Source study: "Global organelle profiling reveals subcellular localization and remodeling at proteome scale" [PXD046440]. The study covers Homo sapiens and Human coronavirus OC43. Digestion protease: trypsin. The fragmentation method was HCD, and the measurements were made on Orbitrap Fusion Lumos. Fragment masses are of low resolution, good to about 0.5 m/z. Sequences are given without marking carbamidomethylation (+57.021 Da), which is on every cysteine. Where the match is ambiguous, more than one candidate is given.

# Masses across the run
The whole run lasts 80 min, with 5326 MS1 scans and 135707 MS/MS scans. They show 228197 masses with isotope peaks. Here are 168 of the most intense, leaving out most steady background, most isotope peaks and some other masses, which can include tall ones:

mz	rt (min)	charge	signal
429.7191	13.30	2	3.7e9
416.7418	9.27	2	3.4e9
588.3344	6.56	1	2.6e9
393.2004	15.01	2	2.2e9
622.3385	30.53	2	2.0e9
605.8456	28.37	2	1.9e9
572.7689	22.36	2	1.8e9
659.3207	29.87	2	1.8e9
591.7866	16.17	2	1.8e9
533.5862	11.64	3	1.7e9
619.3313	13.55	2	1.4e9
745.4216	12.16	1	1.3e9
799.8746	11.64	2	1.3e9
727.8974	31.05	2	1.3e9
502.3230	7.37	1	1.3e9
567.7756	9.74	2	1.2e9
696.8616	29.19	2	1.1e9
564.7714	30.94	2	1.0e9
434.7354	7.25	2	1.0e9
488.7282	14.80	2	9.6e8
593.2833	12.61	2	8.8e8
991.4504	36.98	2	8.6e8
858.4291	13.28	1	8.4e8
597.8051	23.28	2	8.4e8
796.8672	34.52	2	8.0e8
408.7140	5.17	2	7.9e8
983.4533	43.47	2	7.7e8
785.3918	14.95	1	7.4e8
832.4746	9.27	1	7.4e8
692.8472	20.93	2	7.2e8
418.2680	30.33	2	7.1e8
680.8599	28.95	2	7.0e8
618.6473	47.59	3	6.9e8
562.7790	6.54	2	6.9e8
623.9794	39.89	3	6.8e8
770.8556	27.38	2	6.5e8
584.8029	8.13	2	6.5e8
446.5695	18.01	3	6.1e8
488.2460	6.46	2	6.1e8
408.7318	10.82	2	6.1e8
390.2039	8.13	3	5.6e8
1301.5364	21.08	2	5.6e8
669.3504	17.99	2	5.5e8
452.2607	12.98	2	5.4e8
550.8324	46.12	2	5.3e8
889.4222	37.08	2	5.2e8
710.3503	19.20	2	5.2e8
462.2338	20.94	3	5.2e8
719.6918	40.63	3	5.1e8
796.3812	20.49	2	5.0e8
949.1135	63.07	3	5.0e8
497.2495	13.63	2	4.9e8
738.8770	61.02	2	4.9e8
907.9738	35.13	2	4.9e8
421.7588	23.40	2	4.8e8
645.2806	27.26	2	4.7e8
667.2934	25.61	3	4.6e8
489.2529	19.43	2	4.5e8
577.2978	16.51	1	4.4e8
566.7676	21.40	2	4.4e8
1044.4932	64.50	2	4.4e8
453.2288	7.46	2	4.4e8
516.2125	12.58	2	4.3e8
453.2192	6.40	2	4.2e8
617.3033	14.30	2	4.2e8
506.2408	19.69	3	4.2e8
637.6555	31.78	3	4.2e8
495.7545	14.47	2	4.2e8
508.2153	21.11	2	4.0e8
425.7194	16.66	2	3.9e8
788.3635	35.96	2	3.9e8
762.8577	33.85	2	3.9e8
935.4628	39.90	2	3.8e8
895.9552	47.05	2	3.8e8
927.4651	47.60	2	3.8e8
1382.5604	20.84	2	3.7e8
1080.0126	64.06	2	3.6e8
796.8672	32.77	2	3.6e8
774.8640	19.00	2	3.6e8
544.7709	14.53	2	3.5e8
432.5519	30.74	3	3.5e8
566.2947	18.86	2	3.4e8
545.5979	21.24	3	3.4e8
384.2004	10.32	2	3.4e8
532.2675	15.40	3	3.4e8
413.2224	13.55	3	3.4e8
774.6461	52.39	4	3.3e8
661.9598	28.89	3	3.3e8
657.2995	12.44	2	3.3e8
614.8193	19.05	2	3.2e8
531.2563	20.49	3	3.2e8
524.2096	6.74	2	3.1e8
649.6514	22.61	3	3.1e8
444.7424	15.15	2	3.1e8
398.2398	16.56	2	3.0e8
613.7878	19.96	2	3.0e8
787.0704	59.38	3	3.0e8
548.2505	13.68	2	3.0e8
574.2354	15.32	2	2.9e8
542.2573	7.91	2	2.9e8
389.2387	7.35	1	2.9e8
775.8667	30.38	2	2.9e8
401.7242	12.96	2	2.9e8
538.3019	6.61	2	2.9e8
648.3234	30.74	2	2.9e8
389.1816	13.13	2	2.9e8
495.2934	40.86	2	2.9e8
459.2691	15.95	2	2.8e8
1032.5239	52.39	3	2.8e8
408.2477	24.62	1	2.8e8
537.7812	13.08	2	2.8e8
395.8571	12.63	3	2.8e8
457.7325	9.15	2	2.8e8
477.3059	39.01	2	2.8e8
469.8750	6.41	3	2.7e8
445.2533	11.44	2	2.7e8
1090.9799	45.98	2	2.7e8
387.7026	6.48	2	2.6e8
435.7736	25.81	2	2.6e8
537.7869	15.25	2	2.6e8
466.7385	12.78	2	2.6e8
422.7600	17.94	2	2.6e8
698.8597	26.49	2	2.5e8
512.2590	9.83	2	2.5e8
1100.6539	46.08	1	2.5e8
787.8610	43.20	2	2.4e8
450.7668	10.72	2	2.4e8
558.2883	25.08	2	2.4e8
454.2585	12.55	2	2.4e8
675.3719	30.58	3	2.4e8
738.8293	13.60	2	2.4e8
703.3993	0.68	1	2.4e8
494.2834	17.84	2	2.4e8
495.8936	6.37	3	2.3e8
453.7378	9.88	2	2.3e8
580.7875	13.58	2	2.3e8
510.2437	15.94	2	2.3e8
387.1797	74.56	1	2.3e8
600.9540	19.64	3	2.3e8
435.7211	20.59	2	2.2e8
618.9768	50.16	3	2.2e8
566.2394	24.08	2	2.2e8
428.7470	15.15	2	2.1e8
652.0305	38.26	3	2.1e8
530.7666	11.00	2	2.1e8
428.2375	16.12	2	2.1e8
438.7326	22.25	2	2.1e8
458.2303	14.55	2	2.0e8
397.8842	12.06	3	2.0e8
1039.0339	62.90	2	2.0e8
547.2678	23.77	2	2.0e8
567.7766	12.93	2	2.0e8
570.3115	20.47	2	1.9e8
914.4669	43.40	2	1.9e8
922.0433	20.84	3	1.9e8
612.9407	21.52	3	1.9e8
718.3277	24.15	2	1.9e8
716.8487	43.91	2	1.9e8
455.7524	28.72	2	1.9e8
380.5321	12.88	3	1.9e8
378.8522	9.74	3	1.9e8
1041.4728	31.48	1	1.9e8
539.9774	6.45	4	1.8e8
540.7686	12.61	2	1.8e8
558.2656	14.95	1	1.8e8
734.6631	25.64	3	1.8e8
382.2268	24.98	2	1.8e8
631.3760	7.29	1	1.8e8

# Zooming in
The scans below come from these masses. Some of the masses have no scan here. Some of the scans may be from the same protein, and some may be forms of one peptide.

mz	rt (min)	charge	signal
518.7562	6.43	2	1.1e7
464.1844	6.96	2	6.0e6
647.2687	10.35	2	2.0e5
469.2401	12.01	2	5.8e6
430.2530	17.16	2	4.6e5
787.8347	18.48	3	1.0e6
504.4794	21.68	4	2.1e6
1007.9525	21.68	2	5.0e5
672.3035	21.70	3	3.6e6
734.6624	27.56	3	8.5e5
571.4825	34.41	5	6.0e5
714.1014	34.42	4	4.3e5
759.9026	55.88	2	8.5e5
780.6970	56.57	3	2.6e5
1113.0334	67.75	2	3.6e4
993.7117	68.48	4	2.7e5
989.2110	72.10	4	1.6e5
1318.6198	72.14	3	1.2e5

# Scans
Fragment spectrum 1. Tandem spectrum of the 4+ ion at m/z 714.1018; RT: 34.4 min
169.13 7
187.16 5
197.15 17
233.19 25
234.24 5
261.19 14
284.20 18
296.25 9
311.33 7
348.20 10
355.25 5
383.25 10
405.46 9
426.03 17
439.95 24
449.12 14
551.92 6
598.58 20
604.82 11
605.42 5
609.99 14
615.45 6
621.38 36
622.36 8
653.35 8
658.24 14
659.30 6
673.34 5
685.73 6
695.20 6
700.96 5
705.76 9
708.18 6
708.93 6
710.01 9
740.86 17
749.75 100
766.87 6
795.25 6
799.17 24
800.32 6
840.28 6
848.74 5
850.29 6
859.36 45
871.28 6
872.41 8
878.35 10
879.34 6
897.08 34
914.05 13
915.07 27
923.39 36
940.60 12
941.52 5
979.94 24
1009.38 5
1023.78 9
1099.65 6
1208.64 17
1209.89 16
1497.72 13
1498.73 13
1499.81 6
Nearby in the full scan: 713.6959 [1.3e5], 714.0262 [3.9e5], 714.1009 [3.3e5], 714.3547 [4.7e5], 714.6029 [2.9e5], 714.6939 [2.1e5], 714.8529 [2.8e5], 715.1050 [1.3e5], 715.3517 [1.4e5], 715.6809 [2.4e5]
Best candidate: PFHTDNPSIQGQWHPFTNKPTTFR - 90%
Peak annotations:
y5^2+: 311.33
b7^2+ or y3-18: 405.46
b8^2+: 449.12
y5: 621.38
y5 isotope: 622.36
precursor-18^4+: 710.01
y6: 749.75
y12^2+: 766.87
y14-18^2+: 850.29
y14^2+: 859.36
y15^2+: 923.39
y16^2+: 979.94
y10: 1208.64

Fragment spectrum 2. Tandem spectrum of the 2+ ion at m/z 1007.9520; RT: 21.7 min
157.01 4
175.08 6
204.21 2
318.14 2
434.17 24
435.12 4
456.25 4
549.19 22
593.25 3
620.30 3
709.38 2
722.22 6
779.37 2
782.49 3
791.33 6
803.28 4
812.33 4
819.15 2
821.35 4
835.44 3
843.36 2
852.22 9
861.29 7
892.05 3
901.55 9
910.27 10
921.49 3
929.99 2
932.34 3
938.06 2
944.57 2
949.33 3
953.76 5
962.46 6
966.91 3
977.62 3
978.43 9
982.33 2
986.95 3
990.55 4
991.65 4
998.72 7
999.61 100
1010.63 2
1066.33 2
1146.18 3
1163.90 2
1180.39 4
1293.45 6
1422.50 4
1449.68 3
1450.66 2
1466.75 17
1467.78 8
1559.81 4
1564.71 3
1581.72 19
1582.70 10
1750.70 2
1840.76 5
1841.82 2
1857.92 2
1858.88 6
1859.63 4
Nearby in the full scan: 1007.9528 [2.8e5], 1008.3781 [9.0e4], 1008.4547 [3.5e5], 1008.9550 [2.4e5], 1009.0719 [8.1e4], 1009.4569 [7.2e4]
Best candidate: RWLHEINQNCDDVCR - 99%
Peak annotations:
y1-18: 157.01
y1: 175.08
y2-17: 318.14
y3: 434.17
y3 isotope: 435.12
b3: 456.25
y4: 549.19
b4: 593.25
b5: 722.22
b12^2+: 791.33
b6: 835.44
y14^2+: 929.99
b7-17: 932.34
b7: 949.33
y8: 1066.33
y9: 1180.39
y10: 1293.45
y11: 1422.50
b11-17: 1449.68
b11-17 isotope: 1450.66
b11: 1466.75
b11 isotope: 1467.78
b12-17: 1564.71
b12: 1581.72
b12 isotope: 1582.70
y14: 1858.88

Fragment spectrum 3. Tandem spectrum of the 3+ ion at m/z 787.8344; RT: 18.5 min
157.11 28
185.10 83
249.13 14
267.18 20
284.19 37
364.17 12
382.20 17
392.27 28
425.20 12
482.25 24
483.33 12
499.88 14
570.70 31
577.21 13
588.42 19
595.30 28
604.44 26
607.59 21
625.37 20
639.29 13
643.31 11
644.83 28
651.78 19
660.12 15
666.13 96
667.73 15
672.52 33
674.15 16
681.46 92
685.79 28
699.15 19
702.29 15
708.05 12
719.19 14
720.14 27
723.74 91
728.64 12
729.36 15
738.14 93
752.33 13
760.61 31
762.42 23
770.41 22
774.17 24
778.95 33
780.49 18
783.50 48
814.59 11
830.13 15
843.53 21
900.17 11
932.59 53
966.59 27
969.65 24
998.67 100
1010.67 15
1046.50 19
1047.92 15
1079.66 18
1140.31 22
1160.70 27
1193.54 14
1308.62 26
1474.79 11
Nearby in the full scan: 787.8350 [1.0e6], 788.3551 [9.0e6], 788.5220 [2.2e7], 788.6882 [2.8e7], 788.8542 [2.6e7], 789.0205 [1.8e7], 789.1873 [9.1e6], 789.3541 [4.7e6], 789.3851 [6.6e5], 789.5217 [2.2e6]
Best candidate: unassigned

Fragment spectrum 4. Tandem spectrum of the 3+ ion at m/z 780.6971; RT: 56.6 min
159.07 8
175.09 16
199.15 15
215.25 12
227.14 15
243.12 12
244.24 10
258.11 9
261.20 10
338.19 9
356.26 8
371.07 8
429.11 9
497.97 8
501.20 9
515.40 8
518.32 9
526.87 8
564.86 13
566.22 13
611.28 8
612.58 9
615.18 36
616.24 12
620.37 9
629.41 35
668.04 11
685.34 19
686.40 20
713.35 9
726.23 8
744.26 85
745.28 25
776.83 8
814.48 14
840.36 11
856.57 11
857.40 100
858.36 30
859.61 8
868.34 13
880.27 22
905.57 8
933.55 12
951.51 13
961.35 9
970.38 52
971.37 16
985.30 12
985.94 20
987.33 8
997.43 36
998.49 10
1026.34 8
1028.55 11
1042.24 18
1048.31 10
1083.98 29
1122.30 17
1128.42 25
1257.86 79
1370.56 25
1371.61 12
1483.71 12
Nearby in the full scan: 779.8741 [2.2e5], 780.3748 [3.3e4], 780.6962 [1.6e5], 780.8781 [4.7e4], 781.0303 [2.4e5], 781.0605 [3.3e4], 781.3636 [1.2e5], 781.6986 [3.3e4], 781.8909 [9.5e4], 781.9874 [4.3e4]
Best candidate: SSAGIDHAEEMELLLENYYR - 99%
Peak annotations:
y1 or b2: 175.09
y2: 338.19
y3: 501.20
b11^2+: 564.86
y4: 615.18
y4 isotope: 616.24
b12-18^2+: 620.37
b12^2+: 629.41
y5-18: 726.23
y5: 744.26
y5 isotope: 745.28
y6-17 or a9: 840.36
y6: 857.40
y6 isotope: 858.36
b9: 868.34
y14^2+: 905.57
y7: 970.38
y7 isotope: 971.37
b10: 997.43
b10 isotope: 998.49
y17^2+: 1048.31
y18^2+ or b19^2+: 1083.98
b11: 1128.42
b13: 1370.56
b13 isotope: 1371.61
b14: 1483.71

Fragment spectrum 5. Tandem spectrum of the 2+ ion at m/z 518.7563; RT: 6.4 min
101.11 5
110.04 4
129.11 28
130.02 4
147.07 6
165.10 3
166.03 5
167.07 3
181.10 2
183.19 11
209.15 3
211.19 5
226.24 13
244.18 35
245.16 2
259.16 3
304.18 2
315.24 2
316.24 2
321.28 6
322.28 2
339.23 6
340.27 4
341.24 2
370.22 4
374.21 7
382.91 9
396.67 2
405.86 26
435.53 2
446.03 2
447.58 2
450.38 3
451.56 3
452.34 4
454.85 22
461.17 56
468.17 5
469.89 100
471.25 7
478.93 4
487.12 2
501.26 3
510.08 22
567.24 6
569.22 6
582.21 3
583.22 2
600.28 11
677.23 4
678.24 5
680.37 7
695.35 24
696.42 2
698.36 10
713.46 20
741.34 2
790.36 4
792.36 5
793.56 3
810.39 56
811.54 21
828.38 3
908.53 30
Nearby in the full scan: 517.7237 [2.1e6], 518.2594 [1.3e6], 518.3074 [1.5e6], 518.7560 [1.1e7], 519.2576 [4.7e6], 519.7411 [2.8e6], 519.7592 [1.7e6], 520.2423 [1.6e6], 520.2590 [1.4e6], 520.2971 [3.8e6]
Best candidate: HSEGGDIPPK - 90%
Peak annotations:
y1-18: 129.11
y1: 147.07
y2-18: 226.24
y2: 244.18
b5: 468.17
y5: 569.22
b7-18: 678.24

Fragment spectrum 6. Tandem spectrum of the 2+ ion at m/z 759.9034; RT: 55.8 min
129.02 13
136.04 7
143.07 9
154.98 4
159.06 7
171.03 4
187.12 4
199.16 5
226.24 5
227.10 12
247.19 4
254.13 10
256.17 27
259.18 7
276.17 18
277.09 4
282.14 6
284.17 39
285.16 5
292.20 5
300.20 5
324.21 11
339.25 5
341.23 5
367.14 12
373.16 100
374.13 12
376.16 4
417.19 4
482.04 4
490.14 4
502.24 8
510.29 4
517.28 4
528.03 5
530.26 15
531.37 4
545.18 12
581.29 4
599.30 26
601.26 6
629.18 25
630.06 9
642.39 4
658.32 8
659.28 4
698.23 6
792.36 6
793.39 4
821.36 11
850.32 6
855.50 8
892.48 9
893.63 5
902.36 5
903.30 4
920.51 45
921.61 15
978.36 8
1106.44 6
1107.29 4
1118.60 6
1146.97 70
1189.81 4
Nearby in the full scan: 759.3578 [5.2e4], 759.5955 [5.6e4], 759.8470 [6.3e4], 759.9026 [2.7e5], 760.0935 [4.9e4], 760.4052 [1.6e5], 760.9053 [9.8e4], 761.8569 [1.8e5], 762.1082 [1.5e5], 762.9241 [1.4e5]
Best candidate: KYPGVIYVPEPWA - 99%
Peak annotations:
imm. Y: 136.04
imm. W: 159.06
y2: 276.17
b2: 292.20
y3: 373.16
y3 isotope: 374.13
y4: 502.24
a5: 517.28
b5: 545.18
y5-18: 581.29
y5: 599.30
b6: 658.32
b6 isotope: 659.28
y6: 698.23
b7: 821.36
a8: 892.48
b8-18: 902.36
b8: 920.51
b8 isotope: 921.61
a10: 1118.60

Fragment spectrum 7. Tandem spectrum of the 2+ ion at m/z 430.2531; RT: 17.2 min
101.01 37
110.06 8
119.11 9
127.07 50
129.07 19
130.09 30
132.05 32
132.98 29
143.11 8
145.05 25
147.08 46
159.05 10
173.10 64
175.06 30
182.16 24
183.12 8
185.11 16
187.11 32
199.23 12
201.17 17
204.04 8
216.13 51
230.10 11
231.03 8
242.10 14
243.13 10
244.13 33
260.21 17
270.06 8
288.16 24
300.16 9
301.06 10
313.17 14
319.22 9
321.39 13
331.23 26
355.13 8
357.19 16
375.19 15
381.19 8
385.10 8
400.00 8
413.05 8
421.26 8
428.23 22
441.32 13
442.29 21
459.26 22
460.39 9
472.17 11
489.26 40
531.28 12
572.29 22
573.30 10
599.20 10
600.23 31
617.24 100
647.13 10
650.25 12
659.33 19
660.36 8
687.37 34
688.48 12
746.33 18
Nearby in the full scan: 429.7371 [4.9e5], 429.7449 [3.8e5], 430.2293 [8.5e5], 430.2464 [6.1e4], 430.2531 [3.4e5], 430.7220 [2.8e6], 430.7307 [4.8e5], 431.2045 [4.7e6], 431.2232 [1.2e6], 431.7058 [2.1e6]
Best candidate: ELKNSLR - 80%
Peak annotations:
y1: 175.06
b2: 243.13
y2: 288.16
y3: 375.19
precursor-18^2+: 421.26
y4-17: 472.17
y4: 489.26
b5: 572.29
b5 isotope: 573.30
y5: 617.24

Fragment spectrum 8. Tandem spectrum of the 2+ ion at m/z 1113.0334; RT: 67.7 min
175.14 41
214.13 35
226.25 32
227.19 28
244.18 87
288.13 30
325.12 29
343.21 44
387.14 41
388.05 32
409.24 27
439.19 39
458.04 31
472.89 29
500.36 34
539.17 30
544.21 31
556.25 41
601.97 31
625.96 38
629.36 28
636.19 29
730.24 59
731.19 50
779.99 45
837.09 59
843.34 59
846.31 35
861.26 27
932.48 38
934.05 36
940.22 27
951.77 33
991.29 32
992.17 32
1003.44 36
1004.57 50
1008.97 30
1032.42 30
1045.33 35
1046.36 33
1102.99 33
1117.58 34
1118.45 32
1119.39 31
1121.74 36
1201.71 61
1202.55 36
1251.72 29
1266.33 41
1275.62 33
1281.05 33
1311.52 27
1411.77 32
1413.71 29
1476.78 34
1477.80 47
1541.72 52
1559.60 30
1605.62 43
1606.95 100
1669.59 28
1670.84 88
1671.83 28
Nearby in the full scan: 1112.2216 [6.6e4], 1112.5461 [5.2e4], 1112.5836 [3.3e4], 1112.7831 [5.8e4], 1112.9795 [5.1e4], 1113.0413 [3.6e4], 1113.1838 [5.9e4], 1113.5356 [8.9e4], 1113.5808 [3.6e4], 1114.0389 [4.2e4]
Best candidate: ENVNVEEM[+15.9949]FNCITELVLR - 99%
Peak annotations:
y1: 175.14
b2: 244.18
y2: 288.13
b3-18: 325.12
b3: 343.21
y3: 387.14
b4-18: 439.19
y4: 500.36
b5-17: 539.17
b5: 556.25
y5: 629.36
y6: 730.24
y7: 843.34
y8: 1003.44
y9: 1117.58
y11: 1411.77
y13: 1669.59

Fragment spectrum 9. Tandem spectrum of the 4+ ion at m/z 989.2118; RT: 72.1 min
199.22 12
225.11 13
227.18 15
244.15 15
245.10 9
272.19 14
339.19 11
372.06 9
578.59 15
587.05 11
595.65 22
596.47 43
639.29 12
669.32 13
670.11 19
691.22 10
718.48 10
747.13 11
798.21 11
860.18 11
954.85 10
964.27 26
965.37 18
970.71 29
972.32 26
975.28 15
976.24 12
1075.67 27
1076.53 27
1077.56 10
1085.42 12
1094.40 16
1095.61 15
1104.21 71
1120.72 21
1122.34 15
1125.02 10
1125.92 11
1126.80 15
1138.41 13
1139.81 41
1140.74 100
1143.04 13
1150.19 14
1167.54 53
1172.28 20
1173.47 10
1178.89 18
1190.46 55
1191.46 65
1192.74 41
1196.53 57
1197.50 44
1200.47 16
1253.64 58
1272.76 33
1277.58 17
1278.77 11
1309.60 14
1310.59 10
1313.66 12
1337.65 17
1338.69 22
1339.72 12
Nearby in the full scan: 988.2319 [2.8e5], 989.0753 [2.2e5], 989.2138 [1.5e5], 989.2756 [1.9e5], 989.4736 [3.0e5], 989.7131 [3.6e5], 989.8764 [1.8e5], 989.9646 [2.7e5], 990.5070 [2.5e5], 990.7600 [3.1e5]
Best candidate: SHFEDMIDYFCDIHEPLQLLIFPEGTDLTENSK - 99%
Peak annotations:
b2: 225.11
b3: 372.06
y12^2+: 669.32
y6: 691.22
b6: 747.13
b7: 860.18
y9: 964.27
y9 isotope: 965.37
b8: 975.28
b8 isotope: 976.24
b17^2+: 1075.67
b9: 1138.41
b18^2+: 1139.81
y20^2+: 1140.74
y11: 1190.46
y12: 1337.65

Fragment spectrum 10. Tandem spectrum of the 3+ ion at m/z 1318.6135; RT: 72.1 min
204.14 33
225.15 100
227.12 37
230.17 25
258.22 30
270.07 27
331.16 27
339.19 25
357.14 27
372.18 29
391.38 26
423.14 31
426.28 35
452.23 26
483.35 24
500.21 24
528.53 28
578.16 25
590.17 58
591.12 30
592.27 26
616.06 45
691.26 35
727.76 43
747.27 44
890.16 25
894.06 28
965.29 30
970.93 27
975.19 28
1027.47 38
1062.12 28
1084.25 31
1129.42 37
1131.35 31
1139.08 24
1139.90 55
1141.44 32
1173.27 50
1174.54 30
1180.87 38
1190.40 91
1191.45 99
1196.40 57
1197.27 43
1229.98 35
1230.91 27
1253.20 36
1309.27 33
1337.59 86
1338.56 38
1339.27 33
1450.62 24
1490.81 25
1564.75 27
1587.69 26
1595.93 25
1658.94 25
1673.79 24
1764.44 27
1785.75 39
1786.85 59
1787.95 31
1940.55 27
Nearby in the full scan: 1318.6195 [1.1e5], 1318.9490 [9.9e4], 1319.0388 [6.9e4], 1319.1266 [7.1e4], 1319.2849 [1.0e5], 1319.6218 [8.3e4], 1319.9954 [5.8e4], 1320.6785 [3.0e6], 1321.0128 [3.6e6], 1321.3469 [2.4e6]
Same neutral mass as scan 9, at another charge and at about the same time. Shared peaks include scan 9's b2, b3, b6, b8, b18^2+, y6, y11 and y12.
Best candidate: SHFEDMIDYFCDIHEPLQLLIFPEGTDLTENSK - 90%
Peak annotations:
b2: 225.15
y3-17: 331.16
b3: 372.18
y5: 578.16
b5: 616.06
y6: 691.26
b6: 747.27
y16-18^2+: 894.06
b8: 975.19
b18^2+: 1139.90
y20^2+: 1141.44
y11: 1190.40
b19^2+: 1196.40
b21^2+: 1309.27
y12: 1337.59
y12 isotope: 1338.56
y13: 1450.62
y15-18: 1658.94
b13: 1673.79

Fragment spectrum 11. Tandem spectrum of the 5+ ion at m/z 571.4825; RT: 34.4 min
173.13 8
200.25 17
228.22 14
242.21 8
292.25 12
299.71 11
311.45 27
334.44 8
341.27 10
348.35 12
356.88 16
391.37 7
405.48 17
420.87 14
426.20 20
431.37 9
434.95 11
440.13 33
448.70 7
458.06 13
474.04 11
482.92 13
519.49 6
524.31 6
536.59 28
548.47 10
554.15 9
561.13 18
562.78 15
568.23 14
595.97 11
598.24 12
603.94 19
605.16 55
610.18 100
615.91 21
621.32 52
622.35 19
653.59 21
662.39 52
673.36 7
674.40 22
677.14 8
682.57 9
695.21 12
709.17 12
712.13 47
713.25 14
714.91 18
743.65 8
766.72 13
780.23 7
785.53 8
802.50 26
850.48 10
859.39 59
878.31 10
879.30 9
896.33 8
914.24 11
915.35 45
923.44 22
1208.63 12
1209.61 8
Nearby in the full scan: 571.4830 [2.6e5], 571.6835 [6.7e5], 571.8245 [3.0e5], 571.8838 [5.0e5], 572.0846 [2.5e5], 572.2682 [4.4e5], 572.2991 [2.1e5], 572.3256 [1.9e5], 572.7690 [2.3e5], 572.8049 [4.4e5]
The same neutral mass as scan 1, at another charge and at about the same time. The peaks in common include that scan's b8^2+, y5, y5^2+, y10, y12^2+, y14^2+ and y15^2+.
Best candidate: PFHTDNPSIQGQWHPFTNKPTTFR - 99%
Peak annotations:
b4^2+: 242.21
b5^2+: 299.71
y5^2+: 311.45
b6^2+: 356.88
b7^2+: 405.48
b8^2+: 448.70
y8^2+: 482.92
y4: 524.31
y13^3+: 554.15
precursor-18^5+: 568.23
b5: 598.24
y10^2+: 605.16
y15^3+: 615.91
y5: 621.32
y5 isotope: 622.35
y11^2+: 673.36
y17^3+: 682.57
b6-17: 695.21
b6: 712.13
b6 isotope: 713.25
y18^3+: 714.91
y12^2+: 766.72
y14^2+: 859.39
b8-18: 878.31
b8: 896.33
y15^2+: 923.44
y10: 1208.63
y10 isotope: 1209.61

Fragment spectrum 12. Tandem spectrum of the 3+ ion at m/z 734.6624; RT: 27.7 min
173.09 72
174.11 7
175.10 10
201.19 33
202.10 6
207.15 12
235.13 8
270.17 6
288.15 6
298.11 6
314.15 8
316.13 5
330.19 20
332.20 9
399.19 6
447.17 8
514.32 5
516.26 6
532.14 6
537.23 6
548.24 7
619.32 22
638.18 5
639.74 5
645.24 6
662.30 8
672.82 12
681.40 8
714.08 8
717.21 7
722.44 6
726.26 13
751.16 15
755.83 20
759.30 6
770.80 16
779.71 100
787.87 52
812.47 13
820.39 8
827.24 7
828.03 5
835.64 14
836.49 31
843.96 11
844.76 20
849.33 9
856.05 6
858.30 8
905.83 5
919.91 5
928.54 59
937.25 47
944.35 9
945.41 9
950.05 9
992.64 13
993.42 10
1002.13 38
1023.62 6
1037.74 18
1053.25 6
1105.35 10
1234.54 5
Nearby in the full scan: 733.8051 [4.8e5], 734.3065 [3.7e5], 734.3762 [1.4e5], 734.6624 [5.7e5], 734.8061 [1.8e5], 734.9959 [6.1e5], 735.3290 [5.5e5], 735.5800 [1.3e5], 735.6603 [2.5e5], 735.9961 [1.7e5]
Best candidate: no confident match

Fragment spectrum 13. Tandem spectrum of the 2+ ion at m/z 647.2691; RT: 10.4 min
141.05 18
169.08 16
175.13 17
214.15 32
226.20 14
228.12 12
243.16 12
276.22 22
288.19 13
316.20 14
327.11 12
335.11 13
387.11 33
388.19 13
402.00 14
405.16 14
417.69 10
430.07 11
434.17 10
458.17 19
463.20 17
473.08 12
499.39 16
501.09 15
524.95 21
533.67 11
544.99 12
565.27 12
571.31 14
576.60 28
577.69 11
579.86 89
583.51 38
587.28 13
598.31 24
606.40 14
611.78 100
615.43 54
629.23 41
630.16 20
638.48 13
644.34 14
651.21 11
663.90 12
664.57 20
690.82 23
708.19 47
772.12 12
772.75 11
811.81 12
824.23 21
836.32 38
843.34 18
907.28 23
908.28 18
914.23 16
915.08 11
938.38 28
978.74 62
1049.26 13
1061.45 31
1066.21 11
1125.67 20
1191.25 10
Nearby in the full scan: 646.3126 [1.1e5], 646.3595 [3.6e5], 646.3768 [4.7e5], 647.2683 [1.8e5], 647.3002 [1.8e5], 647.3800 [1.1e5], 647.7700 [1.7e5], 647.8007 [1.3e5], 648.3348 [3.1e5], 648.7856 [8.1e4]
Compared with scan 2, this peptide measures about 721.37 Da lighter. Recurring here: scan 2's y1, y3 and y8. Moved by the same mass: scan 2's b7 to 228.12 (b2 here).
Best candidate: INQNCDDVCR - 99%
Peak annotations:
y1: 175.13
b2: 228.12
y2: 335.11
y3: 434.17
y8^2+: 533.67
precursor-18^2+: 638.48
y6: 824.23
b7-17: 843.34
y7: 938.38
y8: 1066.21

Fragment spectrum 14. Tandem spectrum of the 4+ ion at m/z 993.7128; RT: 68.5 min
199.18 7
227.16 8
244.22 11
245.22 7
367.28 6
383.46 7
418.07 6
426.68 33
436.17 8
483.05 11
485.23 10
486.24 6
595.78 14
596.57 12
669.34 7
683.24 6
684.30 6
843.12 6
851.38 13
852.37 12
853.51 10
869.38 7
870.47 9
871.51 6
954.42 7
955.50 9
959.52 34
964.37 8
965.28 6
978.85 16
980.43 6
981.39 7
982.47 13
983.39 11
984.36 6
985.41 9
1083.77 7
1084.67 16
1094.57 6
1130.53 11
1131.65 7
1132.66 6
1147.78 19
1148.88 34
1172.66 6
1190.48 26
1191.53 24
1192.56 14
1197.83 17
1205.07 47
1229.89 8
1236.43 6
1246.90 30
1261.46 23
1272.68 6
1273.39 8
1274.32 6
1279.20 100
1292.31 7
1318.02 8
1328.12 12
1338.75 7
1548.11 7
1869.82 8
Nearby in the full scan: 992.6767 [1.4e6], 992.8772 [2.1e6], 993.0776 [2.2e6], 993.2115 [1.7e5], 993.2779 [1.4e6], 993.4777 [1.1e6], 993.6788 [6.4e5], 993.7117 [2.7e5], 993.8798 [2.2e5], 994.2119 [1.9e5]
Best candidate: SHFEDM[+15.9949]IDYFCDIHEPLQLLIFPEGTDLTENSK with an M+2 precursor - 45%
Peak annotations:
y9^2+ or b4-18: 483.05
y11^2+: 595.78
y12^2+: 669.34
y17^2+: 959.52
y9: 964.37
y9 isotope: 965.28
b15^2+: 978.85
b17^2+: 1083.77
b18^2+: 1147.78
y11-18: 1172.66
y11: 1190.48
y11 isotope: 1191.53
y21^2+: 1197.83
a10: 1273.39
y26^2+: 1548.11

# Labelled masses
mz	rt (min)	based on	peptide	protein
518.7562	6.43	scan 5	HSEGGDIPPK	PARP16
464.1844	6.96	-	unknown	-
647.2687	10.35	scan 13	INQNCDDVCR	RAB35
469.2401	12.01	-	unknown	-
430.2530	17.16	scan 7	ELKNSLR (uncertain)	MRS2 (or a close relative), if the peptide is right
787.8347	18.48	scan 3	unknown	-
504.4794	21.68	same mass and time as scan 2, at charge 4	RWLHEINQNCDDVCR	RAB35
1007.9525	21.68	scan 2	RWLHEINQNCDDVCR	RAB35
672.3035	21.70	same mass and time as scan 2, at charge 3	RWLHEINQNCDDVCR	RAB35
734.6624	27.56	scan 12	unknown	-
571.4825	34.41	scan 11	PFHTDNPSIQGQWHPFTNKPTTFR	MRPL43
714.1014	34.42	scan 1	PFHTDNPSIQGQWHPFTNKPTTFR	MRPL43
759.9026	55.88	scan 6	KYPGVIYVPEPWA	CLN6
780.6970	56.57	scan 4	SSAGIDHAEEMELLLENYYR	MRS2
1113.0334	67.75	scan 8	ENVNVEEM[+15.9949]FNCITELVLR	RAB35
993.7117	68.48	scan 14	SHFEDM[+15.9949]IDYFCDIHEPLQLLIFPEGTDLTENSK with an M+2 precursor (only a guess)	LCLAT1, if the peptide is right
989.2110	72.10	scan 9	SHFEDMIDYFCDIHEPLQLLIFPEGTDLTENSK	LCLAT1
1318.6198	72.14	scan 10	SHFEDMIDYFCDIHEPLQLLIFPEGTDLTENSK	LCLAT1

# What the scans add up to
- Scans 2, 8 and 13: 3 peptides of Ras-related protein Rab-35 (RAB35, Q15286). These scans cover residues 101-115 and 153-170 of its 201 residues.